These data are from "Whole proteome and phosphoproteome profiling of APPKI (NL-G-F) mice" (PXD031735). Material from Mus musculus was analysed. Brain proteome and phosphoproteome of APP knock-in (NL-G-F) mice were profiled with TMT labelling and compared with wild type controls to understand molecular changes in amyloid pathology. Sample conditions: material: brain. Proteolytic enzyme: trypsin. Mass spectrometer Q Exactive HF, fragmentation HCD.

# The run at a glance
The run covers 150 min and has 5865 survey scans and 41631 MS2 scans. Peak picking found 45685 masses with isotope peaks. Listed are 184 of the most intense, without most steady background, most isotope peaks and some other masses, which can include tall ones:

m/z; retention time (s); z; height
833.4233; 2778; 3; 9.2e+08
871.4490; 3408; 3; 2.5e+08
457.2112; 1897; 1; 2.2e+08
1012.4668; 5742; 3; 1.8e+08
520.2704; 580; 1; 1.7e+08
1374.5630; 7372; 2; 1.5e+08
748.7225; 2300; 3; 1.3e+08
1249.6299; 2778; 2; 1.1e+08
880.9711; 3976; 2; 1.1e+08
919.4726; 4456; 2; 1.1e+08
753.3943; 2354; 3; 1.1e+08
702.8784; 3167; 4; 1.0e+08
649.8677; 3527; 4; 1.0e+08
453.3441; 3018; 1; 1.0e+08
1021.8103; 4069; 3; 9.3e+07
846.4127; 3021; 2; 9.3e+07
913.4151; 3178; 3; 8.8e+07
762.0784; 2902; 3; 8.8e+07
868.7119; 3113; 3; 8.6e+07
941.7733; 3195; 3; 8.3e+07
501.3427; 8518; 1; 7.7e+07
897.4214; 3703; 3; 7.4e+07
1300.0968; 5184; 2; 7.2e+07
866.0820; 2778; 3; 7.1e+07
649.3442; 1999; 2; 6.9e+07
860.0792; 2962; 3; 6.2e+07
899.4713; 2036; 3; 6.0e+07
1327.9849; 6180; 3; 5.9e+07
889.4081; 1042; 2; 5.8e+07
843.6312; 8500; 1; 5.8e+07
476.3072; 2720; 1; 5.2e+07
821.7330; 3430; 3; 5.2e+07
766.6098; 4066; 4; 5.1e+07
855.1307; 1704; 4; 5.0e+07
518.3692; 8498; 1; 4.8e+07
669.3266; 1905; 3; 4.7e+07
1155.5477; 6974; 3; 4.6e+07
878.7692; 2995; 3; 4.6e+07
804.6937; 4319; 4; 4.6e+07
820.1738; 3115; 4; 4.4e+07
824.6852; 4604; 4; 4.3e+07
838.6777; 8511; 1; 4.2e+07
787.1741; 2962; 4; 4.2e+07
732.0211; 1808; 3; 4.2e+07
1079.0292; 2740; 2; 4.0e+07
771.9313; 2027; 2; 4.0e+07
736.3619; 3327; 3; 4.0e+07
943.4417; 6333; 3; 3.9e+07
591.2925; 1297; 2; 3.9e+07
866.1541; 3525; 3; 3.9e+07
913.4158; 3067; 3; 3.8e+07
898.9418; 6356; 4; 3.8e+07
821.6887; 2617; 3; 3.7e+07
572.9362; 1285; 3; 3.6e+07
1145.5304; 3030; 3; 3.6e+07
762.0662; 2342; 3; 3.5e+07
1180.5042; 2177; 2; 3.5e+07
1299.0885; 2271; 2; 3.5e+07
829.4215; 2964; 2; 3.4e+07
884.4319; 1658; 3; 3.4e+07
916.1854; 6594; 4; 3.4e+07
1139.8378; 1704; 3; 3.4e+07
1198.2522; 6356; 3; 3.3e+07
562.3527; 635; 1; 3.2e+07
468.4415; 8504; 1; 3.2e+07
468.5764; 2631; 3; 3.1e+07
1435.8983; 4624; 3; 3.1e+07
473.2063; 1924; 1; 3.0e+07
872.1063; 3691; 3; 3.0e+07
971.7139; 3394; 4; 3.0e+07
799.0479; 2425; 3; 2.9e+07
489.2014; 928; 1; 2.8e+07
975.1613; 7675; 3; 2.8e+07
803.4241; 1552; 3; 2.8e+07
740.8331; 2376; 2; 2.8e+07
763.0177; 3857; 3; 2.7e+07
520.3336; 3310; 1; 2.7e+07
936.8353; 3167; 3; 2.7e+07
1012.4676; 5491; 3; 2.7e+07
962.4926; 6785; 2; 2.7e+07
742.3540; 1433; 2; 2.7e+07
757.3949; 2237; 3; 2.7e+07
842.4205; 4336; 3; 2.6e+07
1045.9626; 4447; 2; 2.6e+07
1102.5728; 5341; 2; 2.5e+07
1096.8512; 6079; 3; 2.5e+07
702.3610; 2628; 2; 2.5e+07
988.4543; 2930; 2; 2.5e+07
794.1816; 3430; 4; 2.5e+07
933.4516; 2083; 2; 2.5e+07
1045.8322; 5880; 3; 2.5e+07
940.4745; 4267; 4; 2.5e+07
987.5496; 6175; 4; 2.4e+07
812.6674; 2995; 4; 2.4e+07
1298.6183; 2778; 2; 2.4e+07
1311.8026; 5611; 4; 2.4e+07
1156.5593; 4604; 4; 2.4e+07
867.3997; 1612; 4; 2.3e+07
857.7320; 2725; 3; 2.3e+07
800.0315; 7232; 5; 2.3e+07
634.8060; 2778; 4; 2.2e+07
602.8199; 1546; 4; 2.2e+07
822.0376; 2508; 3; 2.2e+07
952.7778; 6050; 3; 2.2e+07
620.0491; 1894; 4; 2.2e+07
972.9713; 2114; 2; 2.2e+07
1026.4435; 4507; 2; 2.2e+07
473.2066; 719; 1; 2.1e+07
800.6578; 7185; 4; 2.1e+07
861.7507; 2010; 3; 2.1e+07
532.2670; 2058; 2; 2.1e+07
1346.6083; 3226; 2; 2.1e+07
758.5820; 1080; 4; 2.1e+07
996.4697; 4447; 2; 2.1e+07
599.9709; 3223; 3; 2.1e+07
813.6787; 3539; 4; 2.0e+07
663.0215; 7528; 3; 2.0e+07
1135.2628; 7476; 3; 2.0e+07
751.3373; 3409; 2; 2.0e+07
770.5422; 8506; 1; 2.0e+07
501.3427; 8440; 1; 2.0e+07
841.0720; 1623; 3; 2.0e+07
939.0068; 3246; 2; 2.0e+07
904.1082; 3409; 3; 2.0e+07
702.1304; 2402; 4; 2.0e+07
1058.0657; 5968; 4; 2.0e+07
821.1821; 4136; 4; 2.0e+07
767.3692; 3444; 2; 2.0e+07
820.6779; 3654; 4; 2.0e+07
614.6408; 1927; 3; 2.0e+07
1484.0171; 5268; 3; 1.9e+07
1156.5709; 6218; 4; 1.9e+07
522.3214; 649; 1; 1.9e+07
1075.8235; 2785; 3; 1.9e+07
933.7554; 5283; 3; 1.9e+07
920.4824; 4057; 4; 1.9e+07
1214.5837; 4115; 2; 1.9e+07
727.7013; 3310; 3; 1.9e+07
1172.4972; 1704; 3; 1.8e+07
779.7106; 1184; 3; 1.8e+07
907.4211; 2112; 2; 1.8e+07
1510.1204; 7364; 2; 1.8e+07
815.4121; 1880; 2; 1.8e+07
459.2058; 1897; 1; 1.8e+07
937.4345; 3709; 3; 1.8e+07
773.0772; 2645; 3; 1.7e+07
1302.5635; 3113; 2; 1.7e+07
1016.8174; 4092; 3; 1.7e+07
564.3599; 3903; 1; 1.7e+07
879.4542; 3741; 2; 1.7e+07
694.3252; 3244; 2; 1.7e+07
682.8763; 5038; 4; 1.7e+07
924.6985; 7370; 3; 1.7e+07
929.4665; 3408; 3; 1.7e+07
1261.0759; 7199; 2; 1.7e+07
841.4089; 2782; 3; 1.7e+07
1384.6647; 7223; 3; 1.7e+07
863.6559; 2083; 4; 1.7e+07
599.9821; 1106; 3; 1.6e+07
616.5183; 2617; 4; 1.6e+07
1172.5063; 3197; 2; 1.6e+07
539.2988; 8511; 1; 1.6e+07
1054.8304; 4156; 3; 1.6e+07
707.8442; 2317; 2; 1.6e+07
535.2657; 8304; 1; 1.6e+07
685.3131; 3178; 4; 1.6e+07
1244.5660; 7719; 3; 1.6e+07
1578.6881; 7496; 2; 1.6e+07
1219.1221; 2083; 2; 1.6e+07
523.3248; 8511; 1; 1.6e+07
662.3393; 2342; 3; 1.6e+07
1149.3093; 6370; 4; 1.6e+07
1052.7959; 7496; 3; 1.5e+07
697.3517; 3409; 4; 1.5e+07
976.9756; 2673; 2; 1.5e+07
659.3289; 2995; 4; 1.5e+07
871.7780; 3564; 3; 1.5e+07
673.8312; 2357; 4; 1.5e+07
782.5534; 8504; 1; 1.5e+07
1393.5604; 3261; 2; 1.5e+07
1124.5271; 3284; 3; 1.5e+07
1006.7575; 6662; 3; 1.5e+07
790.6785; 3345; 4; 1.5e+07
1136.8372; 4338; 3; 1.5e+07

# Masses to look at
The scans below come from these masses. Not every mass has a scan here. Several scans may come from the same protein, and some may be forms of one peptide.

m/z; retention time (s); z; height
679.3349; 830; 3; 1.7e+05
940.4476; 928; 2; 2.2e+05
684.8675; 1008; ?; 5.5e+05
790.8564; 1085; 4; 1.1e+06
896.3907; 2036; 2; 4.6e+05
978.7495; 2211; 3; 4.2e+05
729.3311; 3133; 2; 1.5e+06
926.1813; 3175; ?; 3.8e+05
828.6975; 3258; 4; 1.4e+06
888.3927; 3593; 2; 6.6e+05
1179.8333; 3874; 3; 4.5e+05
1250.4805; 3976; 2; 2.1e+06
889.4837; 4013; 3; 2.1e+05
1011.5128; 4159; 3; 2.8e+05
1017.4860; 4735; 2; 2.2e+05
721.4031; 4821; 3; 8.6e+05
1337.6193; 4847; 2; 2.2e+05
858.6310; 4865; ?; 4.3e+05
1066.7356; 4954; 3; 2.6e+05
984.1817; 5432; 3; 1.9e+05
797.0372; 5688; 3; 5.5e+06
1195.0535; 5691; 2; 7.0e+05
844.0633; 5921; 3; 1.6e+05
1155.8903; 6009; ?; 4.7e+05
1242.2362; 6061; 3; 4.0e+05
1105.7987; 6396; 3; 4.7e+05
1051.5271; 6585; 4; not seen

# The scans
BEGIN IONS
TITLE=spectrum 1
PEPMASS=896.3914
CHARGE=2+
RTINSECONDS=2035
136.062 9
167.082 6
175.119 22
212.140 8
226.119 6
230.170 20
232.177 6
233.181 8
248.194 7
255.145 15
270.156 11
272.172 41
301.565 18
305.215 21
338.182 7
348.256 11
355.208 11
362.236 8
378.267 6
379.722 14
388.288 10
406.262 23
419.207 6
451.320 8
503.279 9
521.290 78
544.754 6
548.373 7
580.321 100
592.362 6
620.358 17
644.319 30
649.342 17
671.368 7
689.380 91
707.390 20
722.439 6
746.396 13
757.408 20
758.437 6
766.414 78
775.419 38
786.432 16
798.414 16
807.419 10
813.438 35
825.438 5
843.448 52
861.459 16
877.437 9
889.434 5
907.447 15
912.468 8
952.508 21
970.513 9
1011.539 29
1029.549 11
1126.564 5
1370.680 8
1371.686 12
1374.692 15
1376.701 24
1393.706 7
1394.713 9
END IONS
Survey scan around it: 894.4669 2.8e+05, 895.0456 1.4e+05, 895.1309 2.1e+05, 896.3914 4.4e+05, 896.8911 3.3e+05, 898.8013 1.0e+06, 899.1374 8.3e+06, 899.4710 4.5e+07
Peak assignments: {"175.119": "y1", "255.145": "y2-NH3", "272.172": "y2", "305.215": "tag ion", "355.208": "y3-CH4SO", "378.267": "a1", "406.262": "b1", "419.207": "y3", "503.279": "b2-H2O", "521.290": "b2", "580.321": "y5-CH4SO", "592.362": "a3", "620.358": "b3", "644.319": "y5", "689.380": "b4-H3PO4", "786.432": "b5-H3PO4", "907.447": "y8-H3PO4"}
Top candidate: [+304.2071]-TDVS[+79.9663]PPS[+79.9663]PQM[+15.9949]PR (prob. 99%)
Source protein: Calmodulin-regulated spectrin-associated protein 1 (Camsap1, A2AHC3)

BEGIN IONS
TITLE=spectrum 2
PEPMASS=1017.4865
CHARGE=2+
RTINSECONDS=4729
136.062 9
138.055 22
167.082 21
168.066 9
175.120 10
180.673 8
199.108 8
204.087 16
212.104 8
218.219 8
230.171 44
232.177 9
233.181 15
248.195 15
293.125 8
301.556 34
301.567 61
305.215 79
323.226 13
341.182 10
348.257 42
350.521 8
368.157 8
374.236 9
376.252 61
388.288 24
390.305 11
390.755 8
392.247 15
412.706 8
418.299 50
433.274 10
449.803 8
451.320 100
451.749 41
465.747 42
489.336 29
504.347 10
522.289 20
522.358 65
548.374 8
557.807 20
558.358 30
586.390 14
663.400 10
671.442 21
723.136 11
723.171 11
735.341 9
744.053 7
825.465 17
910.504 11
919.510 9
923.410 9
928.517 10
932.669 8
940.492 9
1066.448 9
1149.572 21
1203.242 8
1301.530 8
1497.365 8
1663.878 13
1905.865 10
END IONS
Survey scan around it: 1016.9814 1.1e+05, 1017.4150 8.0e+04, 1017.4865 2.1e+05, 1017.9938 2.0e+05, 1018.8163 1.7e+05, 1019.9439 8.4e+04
Peak assignments: {"305.215": "tag ion", "348.257": "a1", "376.252": "b1", "451.320": "y1", "489.336": "b2", "504.347": "y2-H2O", "522.358": "y2", "558.358": "b3-H3PO4", "671.442": "b4-H3PO4", "825.465": "y5", "940.492": "y6"}
Top candidate: [+304.2071]-ALS[+79.9663]LS[+79.9663]SADSTDAK[+304.2071] (prob. 55%) or [+304.2071]-ALS[+79.9663]LSS[+79.9663]ADSTDAK[+304.2071] (prob. 40%)
Positional isomers that this scan does not fully resolve.
Source protein: Proline-rich coiled-coil 2B (Prrc2b, F8WHT3)

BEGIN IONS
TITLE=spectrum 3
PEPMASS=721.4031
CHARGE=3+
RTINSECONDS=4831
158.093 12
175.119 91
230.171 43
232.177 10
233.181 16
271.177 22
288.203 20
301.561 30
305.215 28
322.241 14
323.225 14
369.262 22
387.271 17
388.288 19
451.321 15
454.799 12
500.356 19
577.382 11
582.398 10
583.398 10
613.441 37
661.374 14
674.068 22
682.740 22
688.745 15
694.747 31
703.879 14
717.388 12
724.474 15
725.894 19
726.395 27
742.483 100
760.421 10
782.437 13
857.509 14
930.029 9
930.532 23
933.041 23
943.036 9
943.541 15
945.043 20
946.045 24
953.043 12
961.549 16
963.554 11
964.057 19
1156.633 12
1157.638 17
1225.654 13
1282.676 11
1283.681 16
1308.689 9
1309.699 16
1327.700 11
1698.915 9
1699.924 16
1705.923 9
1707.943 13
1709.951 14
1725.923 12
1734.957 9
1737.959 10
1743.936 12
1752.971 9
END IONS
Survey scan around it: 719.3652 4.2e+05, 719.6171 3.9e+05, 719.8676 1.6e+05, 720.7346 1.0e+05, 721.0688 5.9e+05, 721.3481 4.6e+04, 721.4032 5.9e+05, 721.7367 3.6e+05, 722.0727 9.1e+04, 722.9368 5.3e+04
Peak assignments: {"158.093": "y1-NH3", "175.119": "y1", "271.177": "y2-NH3", "288.203": "y2", "305.215": "tag ion", "369.262": "b1++", "387.271": "y3", "500.356": "y4", "613.441": "y5", "661.374": "b7-H3PO4++", "724.474": "y6-H2O", "725.894": "b8-H3PO4++", "726.395": "b8-H3PO4++ M+1", "742.483": "y6", "782.437": "b9-H3PO4++", "857.509": "y7", "1156.633": "y10", "1157.638": "y10 M+1", "1225.654": "y11-H3PO4"}
Top candidate: [+304.2071]-K[+304.2071]TS[+79.9663]GNQDEILVIR with an M+1 precursor (prob. 95%)
Source protein: Isoform 4 of Dynamin-1 (Dnm1, P39053-4) (or a close relative)

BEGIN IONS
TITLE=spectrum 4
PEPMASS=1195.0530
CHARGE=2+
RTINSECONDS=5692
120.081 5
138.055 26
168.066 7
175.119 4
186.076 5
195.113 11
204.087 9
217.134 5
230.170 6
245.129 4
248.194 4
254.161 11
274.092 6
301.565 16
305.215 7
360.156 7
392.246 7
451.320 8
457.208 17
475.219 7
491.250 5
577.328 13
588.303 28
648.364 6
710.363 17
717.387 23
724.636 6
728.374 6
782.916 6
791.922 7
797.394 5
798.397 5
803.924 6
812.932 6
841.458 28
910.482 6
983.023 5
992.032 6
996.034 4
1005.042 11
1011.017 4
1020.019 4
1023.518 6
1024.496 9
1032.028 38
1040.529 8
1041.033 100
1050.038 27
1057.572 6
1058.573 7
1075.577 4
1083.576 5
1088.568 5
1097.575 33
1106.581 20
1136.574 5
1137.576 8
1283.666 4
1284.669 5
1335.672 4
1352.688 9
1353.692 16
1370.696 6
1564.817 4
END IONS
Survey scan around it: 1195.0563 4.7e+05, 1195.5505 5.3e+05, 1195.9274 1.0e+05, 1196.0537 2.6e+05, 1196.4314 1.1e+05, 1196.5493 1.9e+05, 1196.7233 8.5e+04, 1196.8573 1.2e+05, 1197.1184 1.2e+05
Peak assignments: {"120.081": "F immonium", "305.215": "tag ion", "392.246": "b1", "491.250": "y4", "577.328": "b3", "588.303": "y5", "648.364": "b4", "717.387": "b5-H3PO4", "841.458": "y7", "910.482": "y8-H3PO4", "1057.572": "b8-H3PO4", "1058.573": "b8-H3PO4 M+1", "1136.574": "y10-H3PO4", "1283.666": "b10-H3PO4", "1284.669": "b10-H3PO4 M+1"}
Top candidate: [+304.2071]-SGQAS[+79.9663]PSRPES[+79.9663]PRPPFDL (prob. 90%) or [+304.2071]-SGQASPS[+79.9663]RPES[+79.9663]PRPPFDL (prob. 10%)
Positional isomers that this scan does not fully resolve.
Source protein: Isoform 4 of Dynamin-1 (Dnm1, P39053-4) (or a close relative)

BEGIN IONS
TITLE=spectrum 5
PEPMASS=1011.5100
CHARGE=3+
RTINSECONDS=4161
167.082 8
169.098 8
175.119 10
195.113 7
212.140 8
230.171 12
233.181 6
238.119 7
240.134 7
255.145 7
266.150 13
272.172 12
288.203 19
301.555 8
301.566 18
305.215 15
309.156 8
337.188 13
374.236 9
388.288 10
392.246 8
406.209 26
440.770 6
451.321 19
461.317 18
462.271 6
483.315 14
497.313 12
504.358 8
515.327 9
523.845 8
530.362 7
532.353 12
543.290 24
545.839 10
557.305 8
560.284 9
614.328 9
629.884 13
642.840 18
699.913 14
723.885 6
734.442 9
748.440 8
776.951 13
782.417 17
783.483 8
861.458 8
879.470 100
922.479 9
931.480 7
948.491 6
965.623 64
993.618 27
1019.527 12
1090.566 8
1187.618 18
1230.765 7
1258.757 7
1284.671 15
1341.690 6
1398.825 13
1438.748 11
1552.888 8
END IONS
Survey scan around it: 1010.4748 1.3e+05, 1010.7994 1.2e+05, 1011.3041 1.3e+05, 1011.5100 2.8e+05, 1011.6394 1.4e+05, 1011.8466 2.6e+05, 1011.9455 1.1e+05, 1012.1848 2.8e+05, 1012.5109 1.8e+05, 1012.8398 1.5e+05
Peak assignments: {"169.098": "int AP", "175.119": "y1", "195.113": "int PP", "240.134": "int PAA", "255.145": "y2-NH3", "266.150": "int APP", "272.172": "y2", "305.215": "tag ion", "337.188": "int PPAA", "392.246": "b5++", "440.770": "b6++", "461.317": "b1", "462.271": "int PPGPL", "497.313": "b7++", "504.358": "a2", "515.327": "b2-NH3", "532.353": "b2", "543.290": "y5", "545.839": "b8++", "614.328": "y6", "629.884": "b10++", "642.840": "y14-H3PO4++", "699.913": "b12-H3PO4++", "748.440": "b13-H3PO4++", "776.951": "b14-H3PO4++", "782.417": "y8", "783.483": "b5", "861.458": "y9-H2O", "879.470": "y9", "948.491": "y10-H3PO4", "965.623": "a7", "993.618": "b7", "1019.527": "y11-H3PO4", "1090.566": "y12-H3PO4", "1187.618": "y13-H3PO4", "1230.765": "a10", "1258.757": "b10", "1284.671": "y14-H3PO4", "1341.690": "y15-H3PO4", "1398.825": "b12-H3PO4", "1438.748": "y16-H3PO4", "1552.888": "b14-H3PO4"}
Top candidate: [+304.2071]-RAPPGPLPPAAS[+79.9663]PGPPAAS[+79.9663]PPAAPSSPR (prob. 99%)
Source protein: Potassium/sodium hyperpolarization-activated cyclic nucleotide-gated channel 2 (Hcn2, O88703)

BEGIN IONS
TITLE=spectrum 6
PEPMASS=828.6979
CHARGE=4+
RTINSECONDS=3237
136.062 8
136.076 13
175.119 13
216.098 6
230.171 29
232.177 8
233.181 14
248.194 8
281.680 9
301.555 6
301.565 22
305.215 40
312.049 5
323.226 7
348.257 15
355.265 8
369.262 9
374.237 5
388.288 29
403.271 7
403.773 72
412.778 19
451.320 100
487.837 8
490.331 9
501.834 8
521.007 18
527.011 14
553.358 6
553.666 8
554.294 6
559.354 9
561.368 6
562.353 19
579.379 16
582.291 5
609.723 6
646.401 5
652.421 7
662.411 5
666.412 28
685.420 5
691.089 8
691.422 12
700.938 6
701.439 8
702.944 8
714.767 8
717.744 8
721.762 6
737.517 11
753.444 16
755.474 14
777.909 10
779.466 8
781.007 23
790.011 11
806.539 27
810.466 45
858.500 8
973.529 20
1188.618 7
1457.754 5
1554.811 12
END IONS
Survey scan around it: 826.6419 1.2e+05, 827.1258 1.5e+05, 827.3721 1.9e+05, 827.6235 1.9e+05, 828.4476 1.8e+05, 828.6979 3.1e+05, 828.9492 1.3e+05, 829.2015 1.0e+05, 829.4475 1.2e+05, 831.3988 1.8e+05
Peak assignments: {"305.215": "tag ion", "369.262": "b1++", "451.320": "y1", "562.353": "b5++", "662.411": "b7++", "737.517": "b1", "779.466": "b9++", "1188.618": "y20-H3PO4++"}
Top candidate: [+304.2071]-K[+304.2071]TTPSLSPHFSSATMGRSTT[+79.9663]PK[+304.2071] (prob. 15%) or [+304.2071]-K[+304.2071]TTPSLSPHFS[+79.9663]SATMGRSTTPK[+304.2071] (prob. 15%) or [+304.2071]-K[+304.2071]TTPSLSPHFSS[+79.9663]ATMGRSTTPK[+304.2071] (prob. 15%) or [+304.2071]-K[+304.2071]TTPSLSPHFSSATMGRS[+79.9663]TTPK[+304.2071] (prob. 10%) or anything else (prob. 45%)
Positional isomers that this scan does not fully resolve.
Source protein: Pleckstrin homology-like domain family B member 2 (Phldb2, Q8K1N2), if the peptide is right

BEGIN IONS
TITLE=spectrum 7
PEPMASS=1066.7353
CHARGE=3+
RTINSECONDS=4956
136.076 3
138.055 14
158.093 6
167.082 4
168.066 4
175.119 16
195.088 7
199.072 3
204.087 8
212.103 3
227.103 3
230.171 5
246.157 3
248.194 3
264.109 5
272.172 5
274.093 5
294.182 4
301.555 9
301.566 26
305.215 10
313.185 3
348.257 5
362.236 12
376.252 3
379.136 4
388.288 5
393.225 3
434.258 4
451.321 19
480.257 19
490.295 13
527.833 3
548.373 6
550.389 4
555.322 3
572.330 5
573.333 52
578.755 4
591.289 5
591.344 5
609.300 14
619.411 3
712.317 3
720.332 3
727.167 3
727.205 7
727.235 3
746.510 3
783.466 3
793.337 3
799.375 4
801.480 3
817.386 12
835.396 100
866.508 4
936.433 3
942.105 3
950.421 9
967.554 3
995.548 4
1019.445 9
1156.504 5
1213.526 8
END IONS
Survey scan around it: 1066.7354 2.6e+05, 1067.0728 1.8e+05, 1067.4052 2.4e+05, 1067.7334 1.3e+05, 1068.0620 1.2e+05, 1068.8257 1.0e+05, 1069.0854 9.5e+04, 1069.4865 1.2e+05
Peak assignments: {"158.093": "y1-NH3", "175.119": "y1", "195.088": "int GH", "227.103": "int PE", "246.157": "y2", "305.215": "tag ion", "362.236": "b1", "393.225": "y3", "480.257": "y4", "490.295": "b2", "573.333": "b3-H3PO4", "578.755": "y10-H3PO4++", "591.289": "y5-H2O", "609.300": "y5", "720.332": "y6-H2O", "783.466": "b5-H3PO4", "817.386": "y7-H2O", "835.396": "y7", "950.421": "y8", "1019.445": "y9-H3PO4", "1156.504": "y10-H3PO4", "1213.526": "y11-H3PO4"}
Top candidate: [+304.2071]-GQT[+79.9663]PLT[+79.9663]EGS[+79.9663]EDLDGHS[+79.9663]DPEESFAR (prob. 45%) or anything else (prob. 55%)
Source protein: Reticulophagy regulator 3 (Retreg3, Q9CQV4), if the peptide is right

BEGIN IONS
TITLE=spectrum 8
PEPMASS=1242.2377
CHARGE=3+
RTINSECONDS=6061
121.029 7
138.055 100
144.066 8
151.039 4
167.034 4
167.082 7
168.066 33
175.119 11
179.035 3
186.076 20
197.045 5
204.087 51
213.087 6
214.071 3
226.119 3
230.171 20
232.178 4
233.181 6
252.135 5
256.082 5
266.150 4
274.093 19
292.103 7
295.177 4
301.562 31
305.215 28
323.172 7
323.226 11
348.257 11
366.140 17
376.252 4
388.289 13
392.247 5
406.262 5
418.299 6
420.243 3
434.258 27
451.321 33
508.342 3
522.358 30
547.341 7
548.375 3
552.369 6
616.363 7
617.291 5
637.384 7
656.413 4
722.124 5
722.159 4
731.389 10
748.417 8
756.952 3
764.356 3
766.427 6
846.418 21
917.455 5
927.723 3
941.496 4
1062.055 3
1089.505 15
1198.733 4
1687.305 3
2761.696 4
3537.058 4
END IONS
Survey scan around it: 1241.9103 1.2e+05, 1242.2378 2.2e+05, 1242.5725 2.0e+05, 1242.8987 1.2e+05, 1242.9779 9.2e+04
Peak assignments: {"305.215": "tag ion", "406.262": "a1", "434.258": "b1", "451.321": "y1", "522.358": "y2", "547.341": "b2", "616.363": "b3-H3PO4", "637.384": "y3", "656.413": "y6++", "731.389": "b4-H3PO4", "748.417": "y4-H2O", "766.427": "y4", "846.418": "b5-H3PO4", "917.455": "b6-H3PO4", "941.496": "y11-NH3++", "1089.505": "b8-H3PO4", "1198.733": "y5"}
Top candidate: [+304.2071]-ELS[+79.9663]DDAGDVT[+79.9663]NDEEEEAEIK[+304.2071]EDAK[+304.2071] with an M+1 precursor (prob. 95%)
Source protein: Zinc finger protein 532 (Znf532, Q6NXK2)

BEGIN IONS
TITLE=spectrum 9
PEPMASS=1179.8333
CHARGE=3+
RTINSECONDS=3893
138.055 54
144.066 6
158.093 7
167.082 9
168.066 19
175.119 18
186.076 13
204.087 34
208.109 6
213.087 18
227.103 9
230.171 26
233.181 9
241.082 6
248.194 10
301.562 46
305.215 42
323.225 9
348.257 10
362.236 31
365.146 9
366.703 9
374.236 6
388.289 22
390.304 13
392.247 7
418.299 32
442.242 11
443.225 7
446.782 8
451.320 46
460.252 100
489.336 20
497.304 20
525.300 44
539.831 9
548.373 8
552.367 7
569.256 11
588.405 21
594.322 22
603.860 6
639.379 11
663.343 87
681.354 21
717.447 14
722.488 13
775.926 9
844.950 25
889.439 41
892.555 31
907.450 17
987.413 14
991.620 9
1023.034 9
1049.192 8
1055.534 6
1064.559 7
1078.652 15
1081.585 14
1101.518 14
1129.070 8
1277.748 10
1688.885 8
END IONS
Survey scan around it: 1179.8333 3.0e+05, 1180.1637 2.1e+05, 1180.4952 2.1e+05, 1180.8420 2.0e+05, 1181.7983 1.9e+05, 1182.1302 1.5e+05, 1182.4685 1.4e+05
Peak assignments: {"158.093": "y1-NH3", "175.119": "y1", "305.215": "tag ion", "362.236": "b1", "442.242": "y4-H2O", "443.225": "y4-NH3", "446.782": "y5++", "460.252": "y4", "497.304": "a2", "525.300": "b2", "539.831": "y7++", "569.256": "int PDIQD", "594.322": "b3-H2O", "603.860": "y8++", "639.379": "y9++", "681.354": "b4-H3PO4", "892.555": "y5", "907.450": "b6-H3PO4", "987.413": "b6-H2O", "991.620": "y6", "1078.652": "y7", "1277.748": "y9"}
Top candidate: [+304.2071]-GYSS[+79.9663]PEPDIQDS[+79.9663]S[+79.9663]GS[+79.9663]EAQSVK[+304.2071]PSTR (prob. 25%) or [+304.2071]-GYS[+79.9663]SPEPDIQDS[+79.9663]S[+79.9663]GS[+79.9663]EAQSVK[+304.2071]PSTR (prob. 15%) or anything else (prob. 60%)
Positional isomers that this scan does not fully resolve.
Source protein: Oxysterol-binding protein-related protein 8 (Osbpl8, B9EJ86), if the peptide is right

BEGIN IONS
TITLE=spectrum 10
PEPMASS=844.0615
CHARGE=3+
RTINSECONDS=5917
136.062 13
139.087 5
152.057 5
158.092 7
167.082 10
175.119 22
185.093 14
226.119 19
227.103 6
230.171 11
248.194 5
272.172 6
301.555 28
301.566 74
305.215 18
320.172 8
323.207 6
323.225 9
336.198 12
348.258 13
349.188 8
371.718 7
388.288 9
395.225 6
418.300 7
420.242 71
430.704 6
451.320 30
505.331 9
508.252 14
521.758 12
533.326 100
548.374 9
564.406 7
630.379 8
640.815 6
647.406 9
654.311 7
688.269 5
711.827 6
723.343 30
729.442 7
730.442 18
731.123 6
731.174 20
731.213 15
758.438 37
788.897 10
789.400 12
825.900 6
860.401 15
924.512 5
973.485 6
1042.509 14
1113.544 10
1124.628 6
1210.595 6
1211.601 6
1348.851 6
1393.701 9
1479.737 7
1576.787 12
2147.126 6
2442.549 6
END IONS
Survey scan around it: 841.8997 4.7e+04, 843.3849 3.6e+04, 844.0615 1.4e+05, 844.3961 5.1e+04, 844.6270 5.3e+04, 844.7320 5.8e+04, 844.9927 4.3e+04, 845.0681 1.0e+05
Peak assignments: {"158.092": "y1-NH3", "167.082": "int PS-H2O", "175.119": "y1", "185.093": "int PS", "226.119": "y3++", "305.215": "tag ion", "420.242": "b1", "430.704": "y7++", "505.331": "a2", "508.252": "y4", "521.758": "y9-H3PO4++", "533.326": "b2", "630.379": "b3", "723.343": "y6", "730.442": "a4", "758.438": "b4", "860.401": "y7", "924.512": "b6-H2O", "973.485": "y8", "1042.509": "y9-H3PO4", "1113.544": "y10-H3PO4", "1124.628": "b8-H3PO4", "1210.595": "y11-H3PO4", "1211.601": "y11-H3PO4 M+1"}
Top candidate: [+304.2071]-DLPQPSLS[+79.9663]PAS[+79.9663]LHSQGFER (prob. 70%) or [+304.2071]-DLPQPS[+79.9663]LSPAS[+79.9663]LHSQGFER (prob. 25%)
Positional isomers that this scan does not fully resolve.
Source protein: Oxysterol-binding protein-related protein 8 (Osbpl8, B9EJ86)

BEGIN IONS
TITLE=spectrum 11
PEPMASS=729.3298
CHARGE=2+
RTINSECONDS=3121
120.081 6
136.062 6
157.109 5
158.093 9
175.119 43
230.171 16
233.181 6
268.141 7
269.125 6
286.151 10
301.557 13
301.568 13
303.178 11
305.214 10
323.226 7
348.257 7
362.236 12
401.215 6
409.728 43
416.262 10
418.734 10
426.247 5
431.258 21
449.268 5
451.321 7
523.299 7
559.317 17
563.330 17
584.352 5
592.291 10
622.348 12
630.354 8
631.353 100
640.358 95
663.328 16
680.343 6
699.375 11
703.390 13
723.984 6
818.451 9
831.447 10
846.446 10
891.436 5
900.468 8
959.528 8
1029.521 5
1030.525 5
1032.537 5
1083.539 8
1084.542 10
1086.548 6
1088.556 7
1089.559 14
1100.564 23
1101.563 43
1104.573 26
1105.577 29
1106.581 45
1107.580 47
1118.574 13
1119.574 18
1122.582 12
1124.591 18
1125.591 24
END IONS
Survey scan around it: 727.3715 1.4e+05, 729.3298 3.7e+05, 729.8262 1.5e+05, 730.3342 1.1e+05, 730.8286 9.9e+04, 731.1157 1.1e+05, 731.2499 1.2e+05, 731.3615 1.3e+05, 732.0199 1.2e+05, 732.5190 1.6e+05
Peak assignments: {"120.081": "F immonium", "157.109": "y1-H2O", "158.093": "y1-NH3", "175.119": "y1", "286.151": "y2-NH3", "303.178": "y2", "305.214": "tag ion", "362.236": "b1", "416.262": "y3", "431.258": "b2-H3PO4", "559.317": "b3-H3PO4", "563.330": "y4", "630.354": "b4-H3PO4", "680.343": "precursor-H3PO4++", "703.390": "y6-H3PO4", "831.447": "y7-H3PO4"}
Top candidate: [+304.2071]-GS[+79.9663]QAS[+79.9663]FLQR (prob. 99%)
Source protein: Potassium/sodium hyperpolarization-activated cyclic nucleotide-gated channel 2 (Hcn2, O88703)

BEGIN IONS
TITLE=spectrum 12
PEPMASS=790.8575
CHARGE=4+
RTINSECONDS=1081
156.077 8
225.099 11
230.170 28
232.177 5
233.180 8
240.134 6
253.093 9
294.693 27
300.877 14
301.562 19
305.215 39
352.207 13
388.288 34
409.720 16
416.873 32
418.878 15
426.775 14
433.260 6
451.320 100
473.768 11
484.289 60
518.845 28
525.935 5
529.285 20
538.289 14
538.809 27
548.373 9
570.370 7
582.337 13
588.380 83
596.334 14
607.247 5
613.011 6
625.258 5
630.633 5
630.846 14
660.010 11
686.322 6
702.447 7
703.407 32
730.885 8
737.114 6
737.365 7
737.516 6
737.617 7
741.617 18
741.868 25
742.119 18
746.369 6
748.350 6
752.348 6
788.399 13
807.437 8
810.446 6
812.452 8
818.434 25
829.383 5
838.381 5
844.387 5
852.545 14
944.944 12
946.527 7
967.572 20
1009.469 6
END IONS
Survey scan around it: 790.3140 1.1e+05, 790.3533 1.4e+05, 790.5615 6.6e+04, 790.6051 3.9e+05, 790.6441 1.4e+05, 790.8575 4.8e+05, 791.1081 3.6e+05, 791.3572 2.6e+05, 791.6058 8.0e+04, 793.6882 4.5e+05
Peak assignments: {"294.693": "y2++", "305.215": "tag ion", "352.207": "y3++", "409.720": "y4++", "451.320": "y1", "570.370": "y2-H2O", "588.380": "y2", "703.407": "y3", "818.434": "y4"}
Top candidate: [+42.0106]-MEFFIS[+79.9663]MSETIK[+304.2071]Y[+79.9663]NDDDHK[+304.2071] (prob. 15%) or [+42.0106]-MEFFISMS[+79.9663]ETIK[+304.2071]Y[+79.9663]NDDDHK[+304.2071] (prob. 10%) or [+42.0106]-MEFFISMSET[+79.9663]IK[+304.2071]Y[+79.9663]NDDDHK[+304.2071] (prob. 10%) or anything else (prob. 65%)
Positional isomers that this scan does not fully resolve.
Source protein: Zinc finger and BTB domain-containing protein 14 (Zbtb14, Q08376), if the peptide is right

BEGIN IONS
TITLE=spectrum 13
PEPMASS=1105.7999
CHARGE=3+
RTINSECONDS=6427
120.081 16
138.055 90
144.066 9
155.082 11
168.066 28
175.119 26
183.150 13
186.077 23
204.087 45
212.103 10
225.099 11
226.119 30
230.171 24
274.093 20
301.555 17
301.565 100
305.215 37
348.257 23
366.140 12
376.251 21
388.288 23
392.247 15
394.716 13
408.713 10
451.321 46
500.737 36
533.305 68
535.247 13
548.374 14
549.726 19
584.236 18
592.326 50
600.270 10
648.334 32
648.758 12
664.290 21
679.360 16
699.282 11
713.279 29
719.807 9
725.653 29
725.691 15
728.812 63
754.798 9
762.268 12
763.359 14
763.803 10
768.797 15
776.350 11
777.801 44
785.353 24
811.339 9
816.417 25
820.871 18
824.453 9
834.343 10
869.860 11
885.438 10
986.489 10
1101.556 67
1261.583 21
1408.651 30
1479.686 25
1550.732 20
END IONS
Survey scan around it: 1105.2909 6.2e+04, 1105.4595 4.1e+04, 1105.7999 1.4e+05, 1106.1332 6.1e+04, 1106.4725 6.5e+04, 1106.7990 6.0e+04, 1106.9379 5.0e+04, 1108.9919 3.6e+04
Peak assignments: {"120.081": "F immonium", "175.119": "y1", "225.099": "int SH", "226.119": "int PQ", "305.215": "tag ion", "348.257": "a1", "376.251": "b1", "408.713": "b5++", "500.737": "b7-H3PO4++", "533.305": "y5", "549.726": "b7++", "584.236": "b8-H3PO4++", "592.326": "b3", "648.334": "y6", "648.758": "b9-H3PO4++", "679.360": "b4", "713.279": "b10-H3PO4++", "762.268": "b10++", "763.359": "y7", "777.801": "b11-H3PO4++", "816.417": "b5", "834.343": "b12-H3PO4++", "869.860": "b13-H3PO4++", "885.438": "b6-H3PO4", "986.489": "y9-H2O", "1101.556": "y10", "1261.583": "y11", "1408.651": "y12", "1479.686": "y13", "1550.732": "y14"}
Top candidate: [+304.2071]-ATDSHS[+79.9663]DS[+79.9663]EEELAAFC[+57.0215]PQLDDSTVAR (prob. 99%)
Source protein: Reticulophagy regulator 3 (Retreg3, Q9CQV4)

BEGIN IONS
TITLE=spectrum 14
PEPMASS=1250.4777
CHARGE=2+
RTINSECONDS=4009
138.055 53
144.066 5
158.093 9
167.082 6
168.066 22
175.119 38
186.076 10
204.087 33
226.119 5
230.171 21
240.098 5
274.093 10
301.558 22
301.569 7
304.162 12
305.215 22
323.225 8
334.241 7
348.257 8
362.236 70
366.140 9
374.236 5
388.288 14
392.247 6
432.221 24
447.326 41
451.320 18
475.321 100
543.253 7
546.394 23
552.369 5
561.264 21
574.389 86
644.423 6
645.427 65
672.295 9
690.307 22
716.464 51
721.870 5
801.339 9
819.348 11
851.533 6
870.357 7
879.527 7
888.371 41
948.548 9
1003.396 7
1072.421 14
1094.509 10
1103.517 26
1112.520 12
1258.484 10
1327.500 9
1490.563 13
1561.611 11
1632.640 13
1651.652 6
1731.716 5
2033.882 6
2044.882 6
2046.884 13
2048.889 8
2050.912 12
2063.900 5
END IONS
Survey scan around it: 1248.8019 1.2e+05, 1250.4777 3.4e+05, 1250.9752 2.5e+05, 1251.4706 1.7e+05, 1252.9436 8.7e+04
Peak assignments: {"158.093": "y1-NH3", "175.119": "y1", "304.162": "y2", "305.215": "tag ion", "334.241": "a1", "362.236": "b1", "432.221": "y3", "447.326": "a2", "475.321": "b2", "543.253": "y4-H2O", "546.394": "a3", "561.264": "y4", "574.389": "b3", "645.427": "b4", "672.295": "y5-H2O", "690.307": "y5", "716.464": "b5", "801.339": "y6-H2O", "819.348": "y6", "851.533": "a6", "879.527": "b6", "888.371": "y7-H3PO4", "948.548": "b7-H3PO4", "1003.396": "y8-H3PO4"}
Top candidate: [+304.2071]-GLVAAYS[+79.9663]GES[+79.9663]DS[+79.9663]EEEQER (prob. 99%)
Source protein: RNA-binding protein 10 (Rbm10, Q99KG3)

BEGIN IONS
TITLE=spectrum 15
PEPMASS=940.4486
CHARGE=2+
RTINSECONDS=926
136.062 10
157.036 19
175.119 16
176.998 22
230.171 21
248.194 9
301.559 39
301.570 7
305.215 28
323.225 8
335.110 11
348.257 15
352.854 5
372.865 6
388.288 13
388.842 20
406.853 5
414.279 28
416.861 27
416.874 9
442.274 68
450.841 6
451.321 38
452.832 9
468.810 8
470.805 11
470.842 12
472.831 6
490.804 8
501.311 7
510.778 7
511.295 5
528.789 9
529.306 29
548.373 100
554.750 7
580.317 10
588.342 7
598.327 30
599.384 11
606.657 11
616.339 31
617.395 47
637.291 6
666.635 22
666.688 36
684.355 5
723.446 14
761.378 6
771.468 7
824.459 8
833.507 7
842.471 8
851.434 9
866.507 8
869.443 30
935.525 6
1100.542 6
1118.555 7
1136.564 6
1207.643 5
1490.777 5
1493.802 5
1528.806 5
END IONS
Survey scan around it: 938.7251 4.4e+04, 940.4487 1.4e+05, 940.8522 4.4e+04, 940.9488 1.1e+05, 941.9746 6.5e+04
Peak assignments: {"305.215": "tag ion", "414.279": "a1", "442.274": "b1", "451.321": "y1", "501.311": "a2", "511.295": "b2-H2O", "529.306": "b2", "548.373": "y2", "588.342": "a3", "598.327": "b3-H2O", "616.339": "b3", "617.395": "y3-H3PO4", "869.443": "b6-H3PO4"}
Top candidate: [+304.2071]-HSSPSS[+79.9663]PTS[+79.9663]PK[+304.2071] (prob. 60%) or [+304.2071]-HSSPS[+79.9663]SPTS[+79.9663]PK[+304.2071] (prob. 20%) or [+304.2071]-HSSPSSPT[+79.9663]S[+79.9663]PK[+304.2071] (prob. 10%)
Positional isomers that this scan does not fully resolve.
Source protein: Cyclin-dependent kinase 14 (Cdk14, O35495)

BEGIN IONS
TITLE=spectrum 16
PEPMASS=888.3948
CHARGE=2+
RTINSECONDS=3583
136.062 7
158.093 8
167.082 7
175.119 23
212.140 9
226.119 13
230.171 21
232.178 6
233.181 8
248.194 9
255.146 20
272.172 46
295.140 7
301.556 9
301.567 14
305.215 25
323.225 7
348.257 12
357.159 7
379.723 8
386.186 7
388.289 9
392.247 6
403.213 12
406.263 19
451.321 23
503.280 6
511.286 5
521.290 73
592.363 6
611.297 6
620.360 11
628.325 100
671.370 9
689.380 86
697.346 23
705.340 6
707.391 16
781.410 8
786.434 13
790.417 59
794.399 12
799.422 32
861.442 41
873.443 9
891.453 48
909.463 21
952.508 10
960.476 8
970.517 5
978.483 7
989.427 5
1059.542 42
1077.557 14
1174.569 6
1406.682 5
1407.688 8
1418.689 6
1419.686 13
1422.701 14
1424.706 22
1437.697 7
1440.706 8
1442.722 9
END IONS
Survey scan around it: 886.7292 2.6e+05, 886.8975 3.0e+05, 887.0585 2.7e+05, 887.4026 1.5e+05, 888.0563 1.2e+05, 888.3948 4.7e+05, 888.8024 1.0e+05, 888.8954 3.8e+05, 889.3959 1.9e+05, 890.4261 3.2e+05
Relative to scan 1, the neutral mass is about 15.99 Da lighter. Shared peaks include that scan's b1, b2, b3, y1 and y2. Moved by the same mass: scan 1's y3 to 403.213, y5 to 628.325.
Peak assignments: {"158.093": "y1-NH3", "175.119": "y1", "226.119": "int PQ", "255.146": "y2-NH3", "272.172": "y2", "305.215": "tag ion", "357.159": "int PQM", "386.186": "y3-NH3", "403.213": "y3", "406.263": "b1", "503.280": "b2-H2O", "521.290": "b2", "592.363": "a3", "611.297": "y5-NH3", "620.360": "b3", "628.325": "y5", "689.380": "b4-H3PO4", "697.346": "y6-H3PO4", "786.434": "b5-H3PO4", "794.399": "y7-H3PO4", "891.453": "y8-H3PO4", "989.427": "y8"}
Top candidate: [+304.2071]-TDVS[+79.9663]PPS[+79.9663]PQMPR (prob. 99%)
Source protein: Calmodulin-regulated spectrin-associated protein 1 (Camsap1, A2AHC3)

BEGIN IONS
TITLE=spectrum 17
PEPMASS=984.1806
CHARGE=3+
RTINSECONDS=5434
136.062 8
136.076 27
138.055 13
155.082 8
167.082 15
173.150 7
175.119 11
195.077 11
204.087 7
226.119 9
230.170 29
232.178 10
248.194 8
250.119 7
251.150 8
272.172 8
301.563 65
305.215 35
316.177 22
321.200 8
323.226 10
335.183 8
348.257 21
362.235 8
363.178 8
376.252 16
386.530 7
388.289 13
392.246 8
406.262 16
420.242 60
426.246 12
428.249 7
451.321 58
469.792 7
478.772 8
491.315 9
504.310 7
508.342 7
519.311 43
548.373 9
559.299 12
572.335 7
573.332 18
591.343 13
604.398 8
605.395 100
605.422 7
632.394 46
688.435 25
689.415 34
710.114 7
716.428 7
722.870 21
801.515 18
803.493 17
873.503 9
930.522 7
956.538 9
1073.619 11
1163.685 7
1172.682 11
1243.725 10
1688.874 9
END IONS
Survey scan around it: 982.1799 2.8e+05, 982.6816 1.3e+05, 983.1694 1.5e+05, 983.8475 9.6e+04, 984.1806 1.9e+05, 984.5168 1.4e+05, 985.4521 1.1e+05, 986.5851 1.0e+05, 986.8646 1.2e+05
Peak assignments: {"155.082": "int GP", "226.119": "int PQ", "251.150": "int HL", "305.215": "tag ion", "363.178": "int PQH", "392.246": "a1", "420.242": "b1", "451.321": "y1", "469.792": "y6-H3PO4++", "491.315": "a2", "508.342": "y2", "519.311": "b2", "604.398": "a3", "605.395": "y3", "632.394": "b3", "688.435": "y4-H3PO4", "689.415": "b4", "801.515": "y5-H3PO4", "873.503": "b6", "956.538": "b7-H2O", "1073.619": "b8", "1163.685": "y8-H3PO4", "1172.682": "b9", "1243.725": "b10", "1688.874": "b14"}
Top candidate: [+304.2071]-DVLGPSTVVANSDEPQHLT[+79.9663]PGK[+304.2071] with an M+1 precursor (prob. 98%)
Source protein: Oxysterol-binding protein-related protein 8 (Osbpl8, B9EJ86)

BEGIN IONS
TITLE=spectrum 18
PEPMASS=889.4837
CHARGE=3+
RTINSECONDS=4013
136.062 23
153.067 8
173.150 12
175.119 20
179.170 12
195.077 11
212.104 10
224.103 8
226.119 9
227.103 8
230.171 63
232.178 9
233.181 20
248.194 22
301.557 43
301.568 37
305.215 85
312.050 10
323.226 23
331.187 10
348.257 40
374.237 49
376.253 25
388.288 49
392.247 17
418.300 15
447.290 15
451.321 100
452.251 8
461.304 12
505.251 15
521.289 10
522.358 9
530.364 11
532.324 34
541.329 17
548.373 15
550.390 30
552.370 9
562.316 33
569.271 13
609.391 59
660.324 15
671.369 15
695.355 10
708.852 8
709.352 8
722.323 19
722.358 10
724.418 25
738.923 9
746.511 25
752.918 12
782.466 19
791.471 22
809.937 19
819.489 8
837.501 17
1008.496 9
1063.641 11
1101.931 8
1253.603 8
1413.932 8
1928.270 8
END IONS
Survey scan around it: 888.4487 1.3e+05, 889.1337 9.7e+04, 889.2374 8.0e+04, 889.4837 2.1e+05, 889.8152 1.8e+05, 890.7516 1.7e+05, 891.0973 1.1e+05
Peak assignments: {"305.215": "tag ion", "348.257": "a1", "376.253": "b1", "447.290": "b2", "451.321": "y1", "532.324": "b5-H3PO4++", "552.370": "y2", "562.316": "b3", "609.391": "y3", "724.418": "y4", "752.918": "b9-H3PO4++", "809.937": "b10-H3PO4++", "819.489": "y5-H2O", "837.501": "y5", "1063.641": "b5-H3PO4"}
Top candidate: [+304.2071]-AADK[+304.2071]S[+79.9663]PESQNLIDGTK[+304.2071] (prob. 85%) or [+304.2071]-AADK[+304.2071]SPES[+79.9663]QNLIDGTK[+304.2071] (prob. 15%)
Positional isomers that this scan does not fully resolve.
Source protein: Zinc finger protein 532 (Znf532, Q6NXK2)

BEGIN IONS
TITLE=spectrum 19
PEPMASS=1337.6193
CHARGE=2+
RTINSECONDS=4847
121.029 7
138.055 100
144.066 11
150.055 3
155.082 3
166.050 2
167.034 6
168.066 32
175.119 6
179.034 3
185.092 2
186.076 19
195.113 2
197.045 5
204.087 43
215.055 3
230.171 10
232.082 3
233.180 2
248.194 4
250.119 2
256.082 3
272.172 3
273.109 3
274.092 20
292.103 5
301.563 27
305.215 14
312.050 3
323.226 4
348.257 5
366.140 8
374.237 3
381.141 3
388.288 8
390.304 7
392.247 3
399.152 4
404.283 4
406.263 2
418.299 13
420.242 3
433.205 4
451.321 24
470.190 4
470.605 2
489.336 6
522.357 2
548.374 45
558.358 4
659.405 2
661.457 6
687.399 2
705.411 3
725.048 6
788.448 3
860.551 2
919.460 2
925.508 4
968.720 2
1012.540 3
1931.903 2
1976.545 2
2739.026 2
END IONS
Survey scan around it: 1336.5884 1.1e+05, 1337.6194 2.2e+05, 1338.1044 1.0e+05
Peak assignments: {"305.215": "tag ion", "390.304": "a1", "418.299": "b1", "451.321": "y1", "489.336": "b2", "548.374": "y2", "558.358": "b3-H2O", "661.457": "y3", "687.399": "b4-H2O", "705.411": "b4", "788.448": "b5-H3PO4", "925.508": "b6-H3PO4", "1012.540": "b7-H3PO4"}
Top candidate: [+304.2071]-IASET[+79.9663]HSEGS[+79.9663]EYEELPK[+304.2071] (prob. 25%) or [+304.2071]-IASET[+79.9663]HSEGSEY[+79.9663]EELPK[+304.2071] (prob. 25%) or [+304.2071]-IASETHS[+79.9663]EGSEY[+79.9663]EELPK[+304.2071] (prob. 15%) or [+304.2071]-IASETHS[+79.9663]EGS[+79.9663]EYEELPK[+304.2071] (prob. 10%) or anything else (prob. 25%)
Positional isomers that this scan does not fully resolve.
Source protein: Proline-rich coiled-coil 2B (Prrc2b, F8WHT3), if the peptide is right

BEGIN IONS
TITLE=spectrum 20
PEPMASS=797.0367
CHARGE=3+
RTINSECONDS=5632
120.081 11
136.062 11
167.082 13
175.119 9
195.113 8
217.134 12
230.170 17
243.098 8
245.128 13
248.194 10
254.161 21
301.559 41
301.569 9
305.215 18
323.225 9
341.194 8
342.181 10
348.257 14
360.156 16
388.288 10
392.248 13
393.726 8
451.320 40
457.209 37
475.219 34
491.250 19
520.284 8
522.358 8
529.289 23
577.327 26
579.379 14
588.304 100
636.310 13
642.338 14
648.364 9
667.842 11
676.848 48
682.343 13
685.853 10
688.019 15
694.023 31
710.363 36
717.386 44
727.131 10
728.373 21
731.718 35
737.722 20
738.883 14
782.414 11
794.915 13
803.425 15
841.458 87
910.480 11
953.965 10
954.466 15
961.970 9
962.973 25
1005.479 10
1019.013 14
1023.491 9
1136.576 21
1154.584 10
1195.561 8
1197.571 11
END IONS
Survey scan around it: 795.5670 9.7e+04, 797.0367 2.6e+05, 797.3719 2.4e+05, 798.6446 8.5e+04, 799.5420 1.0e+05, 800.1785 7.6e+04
Same neutral mass as scan 4, in a different charge state. The peaks in common include that scan's b1, b3, b4, y4, y5 and y7.
Peak assignments: {"120.081": "F immonium", "305.215": "tag ion", "341.194": "int PSR", "342.181": "int PPF", "360.156": "int PFD", "392.248": "b1", "457.209": "int PPFD", "491.250": "y4", "529.289": "b8-H3PO4++", "577.327": "b3", "588.304": "y5", "642.338": "b10-H3PO4++", "648.364": "b4", "710.363": "int PRPPFD", "717.386": "b5-H3PO4", "738.883": "y13-H3PO4++", "841.458": "y7", "910.480": "y8-H3PO4", "1136.576": "y10-H3PO4"}
Top candidate: [+304.2071]-SGQAS[+79.9663]PSRPES[+79.9663]PRPPFDL (prob. 98%)
Source protein: Isoform 4 of Dynamin-1 (Dnm1, P39053-4) (or a close relative)

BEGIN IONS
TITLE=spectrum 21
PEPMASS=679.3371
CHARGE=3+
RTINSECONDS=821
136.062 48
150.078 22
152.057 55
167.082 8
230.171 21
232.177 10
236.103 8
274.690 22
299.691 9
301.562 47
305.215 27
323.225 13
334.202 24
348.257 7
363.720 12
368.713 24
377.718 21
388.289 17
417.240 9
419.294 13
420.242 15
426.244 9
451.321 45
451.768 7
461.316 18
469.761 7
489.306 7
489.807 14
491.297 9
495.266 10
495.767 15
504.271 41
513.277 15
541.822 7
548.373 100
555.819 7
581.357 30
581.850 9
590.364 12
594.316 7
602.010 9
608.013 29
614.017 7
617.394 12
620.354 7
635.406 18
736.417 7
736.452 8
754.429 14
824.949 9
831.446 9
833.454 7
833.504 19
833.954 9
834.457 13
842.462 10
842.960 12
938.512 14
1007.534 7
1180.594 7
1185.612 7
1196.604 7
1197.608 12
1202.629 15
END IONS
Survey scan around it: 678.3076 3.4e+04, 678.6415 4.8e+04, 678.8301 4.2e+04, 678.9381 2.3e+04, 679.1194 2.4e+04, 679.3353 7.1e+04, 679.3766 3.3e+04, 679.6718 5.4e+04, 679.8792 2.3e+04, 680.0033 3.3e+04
Peak assignments: {"274.690": "y2++", "299.691": "b2++", "305.215": "tag ion", "334.202": "b3-H3PO4++", "377.718": "b4-H3PO4++", "426.244": "b5-H3PO4++", "451.321": "y1", "451.768": "y6-H3PO4++", "461.316": "b1", "469.761": "b6-H3PO4++", "548.373": "y2", "617.394": "y3-H2O", "635.406": "y3", "736.452": "y4", "754.429": "b4-H3PO4", "833.504": "y5", "938.512": "b6-H3PO4"}
Top candidate: [+304.2071]-RHS[+79.9663]SPSS[+79.9663]PTSPK[+304.2071] (prob. 75%) or [+304.2071]-RHSS[+79.9663]PSS[+79.9663]PTSPK[+304.2071] (prob. 20%)
Positional isomers that this scan does not fully resolve.
Source protein: Cyclin-dependent kinase 14 (Cdk14, O35495)

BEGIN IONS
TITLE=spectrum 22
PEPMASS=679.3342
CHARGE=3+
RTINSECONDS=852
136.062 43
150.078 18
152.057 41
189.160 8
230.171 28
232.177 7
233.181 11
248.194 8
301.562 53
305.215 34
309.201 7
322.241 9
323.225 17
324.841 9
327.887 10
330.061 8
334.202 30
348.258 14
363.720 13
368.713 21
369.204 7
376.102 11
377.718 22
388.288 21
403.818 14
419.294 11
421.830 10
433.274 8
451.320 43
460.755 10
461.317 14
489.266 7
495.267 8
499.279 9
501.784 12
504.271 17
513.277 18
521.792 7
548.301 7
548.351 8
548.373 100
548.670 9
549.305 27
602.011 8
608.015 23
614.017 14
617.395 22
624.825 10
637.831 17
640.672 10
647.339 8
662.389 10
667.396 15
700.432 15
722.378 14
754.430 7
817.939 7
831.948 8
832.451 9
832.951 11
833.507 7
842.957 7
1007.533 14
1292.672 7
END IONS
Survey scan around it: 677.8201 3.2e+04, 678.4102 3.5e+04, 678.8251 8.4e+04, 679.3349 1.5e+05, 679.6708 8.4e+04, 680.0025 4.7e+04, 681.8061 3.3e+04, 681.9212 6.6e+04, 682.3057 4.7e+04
Peak assignments: {"305.215": "tag ion", "309.201": "y3-H3PO4++", "334.202": "b3-H3PO4++", "377.718": "b4-H3PO4++", "451.320": "y1", "461.317": "b1", "513.277": "b7-H3PO4++", "548.373": "y2", "617.395": "y3-H3PO4", "667.396": "b3-H3PO4", "754.430": "b4-H3PO4"}
Top candidate: [+304.2071]-RHS[+79.9663]SPSSPTS[+79.9663]PK[+304.2071] (prob. 90%)
Source protein: Cyclin-dependent kinase 14 (Cdk14, O35495)

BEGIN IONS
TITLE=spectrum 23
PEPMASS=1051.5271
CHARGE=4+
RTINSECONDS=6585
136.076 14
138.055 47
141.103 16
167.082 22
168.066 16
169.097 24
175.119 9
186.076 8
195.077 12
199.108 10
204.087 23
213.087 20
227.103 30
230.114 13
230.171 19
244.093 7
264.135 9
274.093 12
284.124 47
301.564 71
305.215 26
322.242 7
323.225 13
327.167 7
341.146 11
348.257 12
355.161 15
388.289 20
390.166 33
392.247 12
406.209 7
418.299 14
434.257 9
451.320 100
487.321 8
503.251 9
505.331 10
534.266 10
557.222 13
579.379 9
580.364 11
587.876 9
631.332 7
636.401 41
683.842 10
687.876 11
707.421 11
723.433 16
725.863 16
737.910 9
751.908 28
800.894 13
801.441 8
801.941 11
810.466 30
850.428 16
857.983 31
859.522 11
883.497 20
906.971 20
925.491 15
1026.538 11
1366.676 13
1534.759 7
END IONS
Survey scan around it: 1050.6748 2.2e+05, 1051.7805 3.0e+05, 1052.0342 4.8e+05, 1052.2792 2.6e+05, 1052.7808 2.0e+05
Peak assignments: {"136.076": "Y immonium", "284.124": "int PAD", "305.215": "tag ion", "341.146": "int PDQ", "355.161": "int PADA", "390.166": "int PEY", "392.247": "b1", "451.320": "y1", "487.321": "b2-H2O", "503.251": "int LPEY", "505.331": "b2", "534.266": "b12+++", "557.222": "int PDQTD", "579.379": "y2", "631.332": "b10-H3PO4++", "636.401": "y3", "683.842": "y10++", "687.876": "b11-H3PO4++", "723.433": "y4", "751.908": "b12-H3PO4++", "800.894": "b12++", "801.441": "b13-H3PO4++", "801.941": "b13-H3PO4++ M+1", "810.466": "y5", "850.428": "b13++", "857.983": "b14-H3PO4++", "883.497": "b6-H3PO4", "906.971": "b14++", "925.491": "y6", "1026.538": "y7", "1366.676": "y10", "1534.759": "y12"}
Top candidate: [+304.2071]-SLHTAS[+79.9663]PSHGIQVLPEYLPADAPAPDQTDSSGQK[+304.2071] (prob. 65%) or [+304.2071]-SLHT[+79.9663]ASPSHGIQVLPEYLPADAPAPDQTDSSGQK[+304.2071] (prob. 25%) or [+304.2071]-SLHTASPS[+79.9663]HGIQVLPEYLPADAPAPDQTDSSGQK[+304.2071] (prob. 5%)
Positional isomers that this scan does not fully resolve.
Source protein: Membrane-associated guanylate kinase, WW and PDZ domain-containing protein 1 (Magi1, Q6RHR9)

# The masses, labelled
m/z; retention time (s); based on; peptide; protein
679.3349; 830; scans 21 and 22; [+304.2071]-RHS[+79.9663]SPSSPTS[+79.9663]PK[+304.2071]; Cdk14
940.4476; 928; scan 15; [+304.2071]-HSSPSS[+79.9663]PTS[+79.9663]PK[+304.2071] (site uncertain); Cdk14
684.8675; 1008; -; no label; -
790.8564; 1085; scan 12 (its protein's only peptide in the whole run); [+42.0106]-MEFFIS[+79.9663]MSETIK[+304.2071]Y[+79.9663]NDDDHK[+304.2071] (only a guess); Zbtb14, if the peptide is right (rests on one peptide)
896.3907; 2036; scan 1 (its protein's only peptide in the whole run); [+304.2071]-TDVS[+79.9663]PPS[+79.9663]PQM[+15.9949]PR; Camsap1 (rests on one peptide)
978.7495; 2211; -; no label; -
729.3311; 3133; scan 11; [+304.2071]-GS[+79.9663]QAS[+79.9663]FLQR; Hcn2
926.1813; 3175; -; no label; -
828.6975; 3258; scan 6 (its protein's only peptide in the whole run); [+304.2071]-K[+304.2071]TTPSLSPHFSSATMGRSTT[+79.9663]PK[+304.2071] (only a guess); Phldb2, if the peptide is right (rests on one peptide)
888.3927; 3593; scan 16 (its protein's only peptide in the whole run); [+304.2071]-TDVS[+79.9663]PPS[+79.9663]PQMPR; Camsap1 (rests on one peptide)
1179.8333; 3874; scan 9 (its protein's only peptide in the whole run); [+304.2071]-GYSS[+79.9663]PEPDIQDS[+79.9663]S[+79.9663]GS[+79.9663]EAQSVK[+304.2071]PSTR (only a guess); Osbpl8, if the peptide is right (rests on one peptide)
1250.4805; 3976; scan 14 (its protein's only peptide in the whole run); [+304.2071]-GLVAAYS[+79.9663]GES[+79.9663]DS[+79.9663]EEEQER; Rbm10 (rests on one peptide)
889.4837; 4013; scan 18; [+304.2071]-AADK[+304.2071]S[+79.9663]PESQNLIDGTK[+304.2071] (site uncertain); Znf532
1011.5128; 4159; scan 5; [+304.2071]-RAPPGPLPPAAS[+79.9663]PGPPAAS[+79.9663]PPAAPSSPR; Hcn2
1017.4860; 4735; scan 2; [+304.2071]-ALS[+79.9663]LS[+79.9663]SADSTDAK[+304.2071] (site uncertain); Prrc2b
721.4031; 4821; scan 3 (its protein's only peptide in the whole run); [+304.2071]-K[+304.2071]TS[+79.9663]GNQDEILVIR with an M+1 precursor; Dnm1 (or a close relative) (rests on one peptide)
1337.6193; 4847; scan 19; [+304.2071]-IASET[+79.9663]HSEGS[+79.9663]EYEELPK[+304.2071] (only a guess); Prrc2b, if the peptide is right
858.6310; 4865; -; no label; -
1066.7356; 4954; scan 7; [+304.2071]-GQT[+79.9663]PLT[+79.9663]EGS[+79.9663]EDLDGHS[+79.9663]DPEESFAR (only a guess); Retreg3, if the peptide is right
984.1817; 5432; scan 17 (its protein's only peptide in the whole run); [+304.2071]-DVLGPSTVVANSDEPQHLT[+79.9663]PGK[+304.2071] with an M+1 precursor; Osbpl8 (rests on one peptide)
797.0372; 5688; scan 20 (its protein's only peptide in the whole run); [+304.2071]-SGQAS[+79.9663]PSRPES[+79.9663]PRPPFDL; Dnm1 (or a close relative) (rests on one peptide)
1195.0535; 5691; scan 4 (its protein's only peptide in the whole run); [+304.2071]-SGQAS[+79.9663]PSRPES[+79.9663]PRPPFDL (site uncertain); Dnm1 (or a close relative) (rests on one peptide)
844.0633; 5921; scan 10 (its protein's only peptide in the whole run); [+304.2071]-DLPQPSLS[+79.9663]PAS[+79.9663]LHSQGFER (site uncertain); Osbpl8 (rests on one peptide)
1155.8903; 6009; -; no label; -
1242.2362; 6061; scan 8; [+304.2071]-ELS[+79.9663]DDAGDVT[+79.9663]NDEEEEAEIK[+304.2071]EDAK[+304.2071] with an M+1 precursor; Znf532
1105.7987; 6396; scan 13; [+304.2071]-ATDSHS[+79.9663]DS[+79.9663]EEELAAFC[+57.0215]PQLDDSTVAR; Retreg3
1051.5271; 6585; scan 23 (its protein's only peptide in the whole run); [+304.2071]-SLHTAS[+79.9663]PSHGIQVLPEYLPADAPAPDQTDSSGQK[+304.2071] (site uncertain); Magi1 (rests on one peptide)

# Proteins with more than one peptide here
- Scans 3, 4 and 20: 2 peptides of Isoform 4 of Dynamin-1 (Dnm1, P39053-4). These scans cover residues 510-522 and 847-864 of its 864 residues. Each could also come from a close relative.
- Scans 5 and 11: 2 peptides of Potassium/sodium hyperpolarization-activated cyclic nucleotide-gated channel 2 (Hcn2, O88703). These scans cover residues 130-138 and 732-759 of its 863 residues.
- Scans 8 and 18: 2 peptides of Zinc finger protein 532 (Znf532, Q6NXK2). These scans cover residues 309-324 and 849-872 of its 1036 residues.
- Scans 10 and 17: 2 peptides of Oxysterol-binding protein-related protein 8 (Osbpl8, B9EJ86). These scans cover residues 21-42 and 58-76 of its 889 residues. Scan 9 may belong here too.
- Scans 15, 21 and 22: 2 peptides of Cyclin-dependent kinase 14 (Cdk14, O35495). These scans cover residues 117-128 of its 469 residues.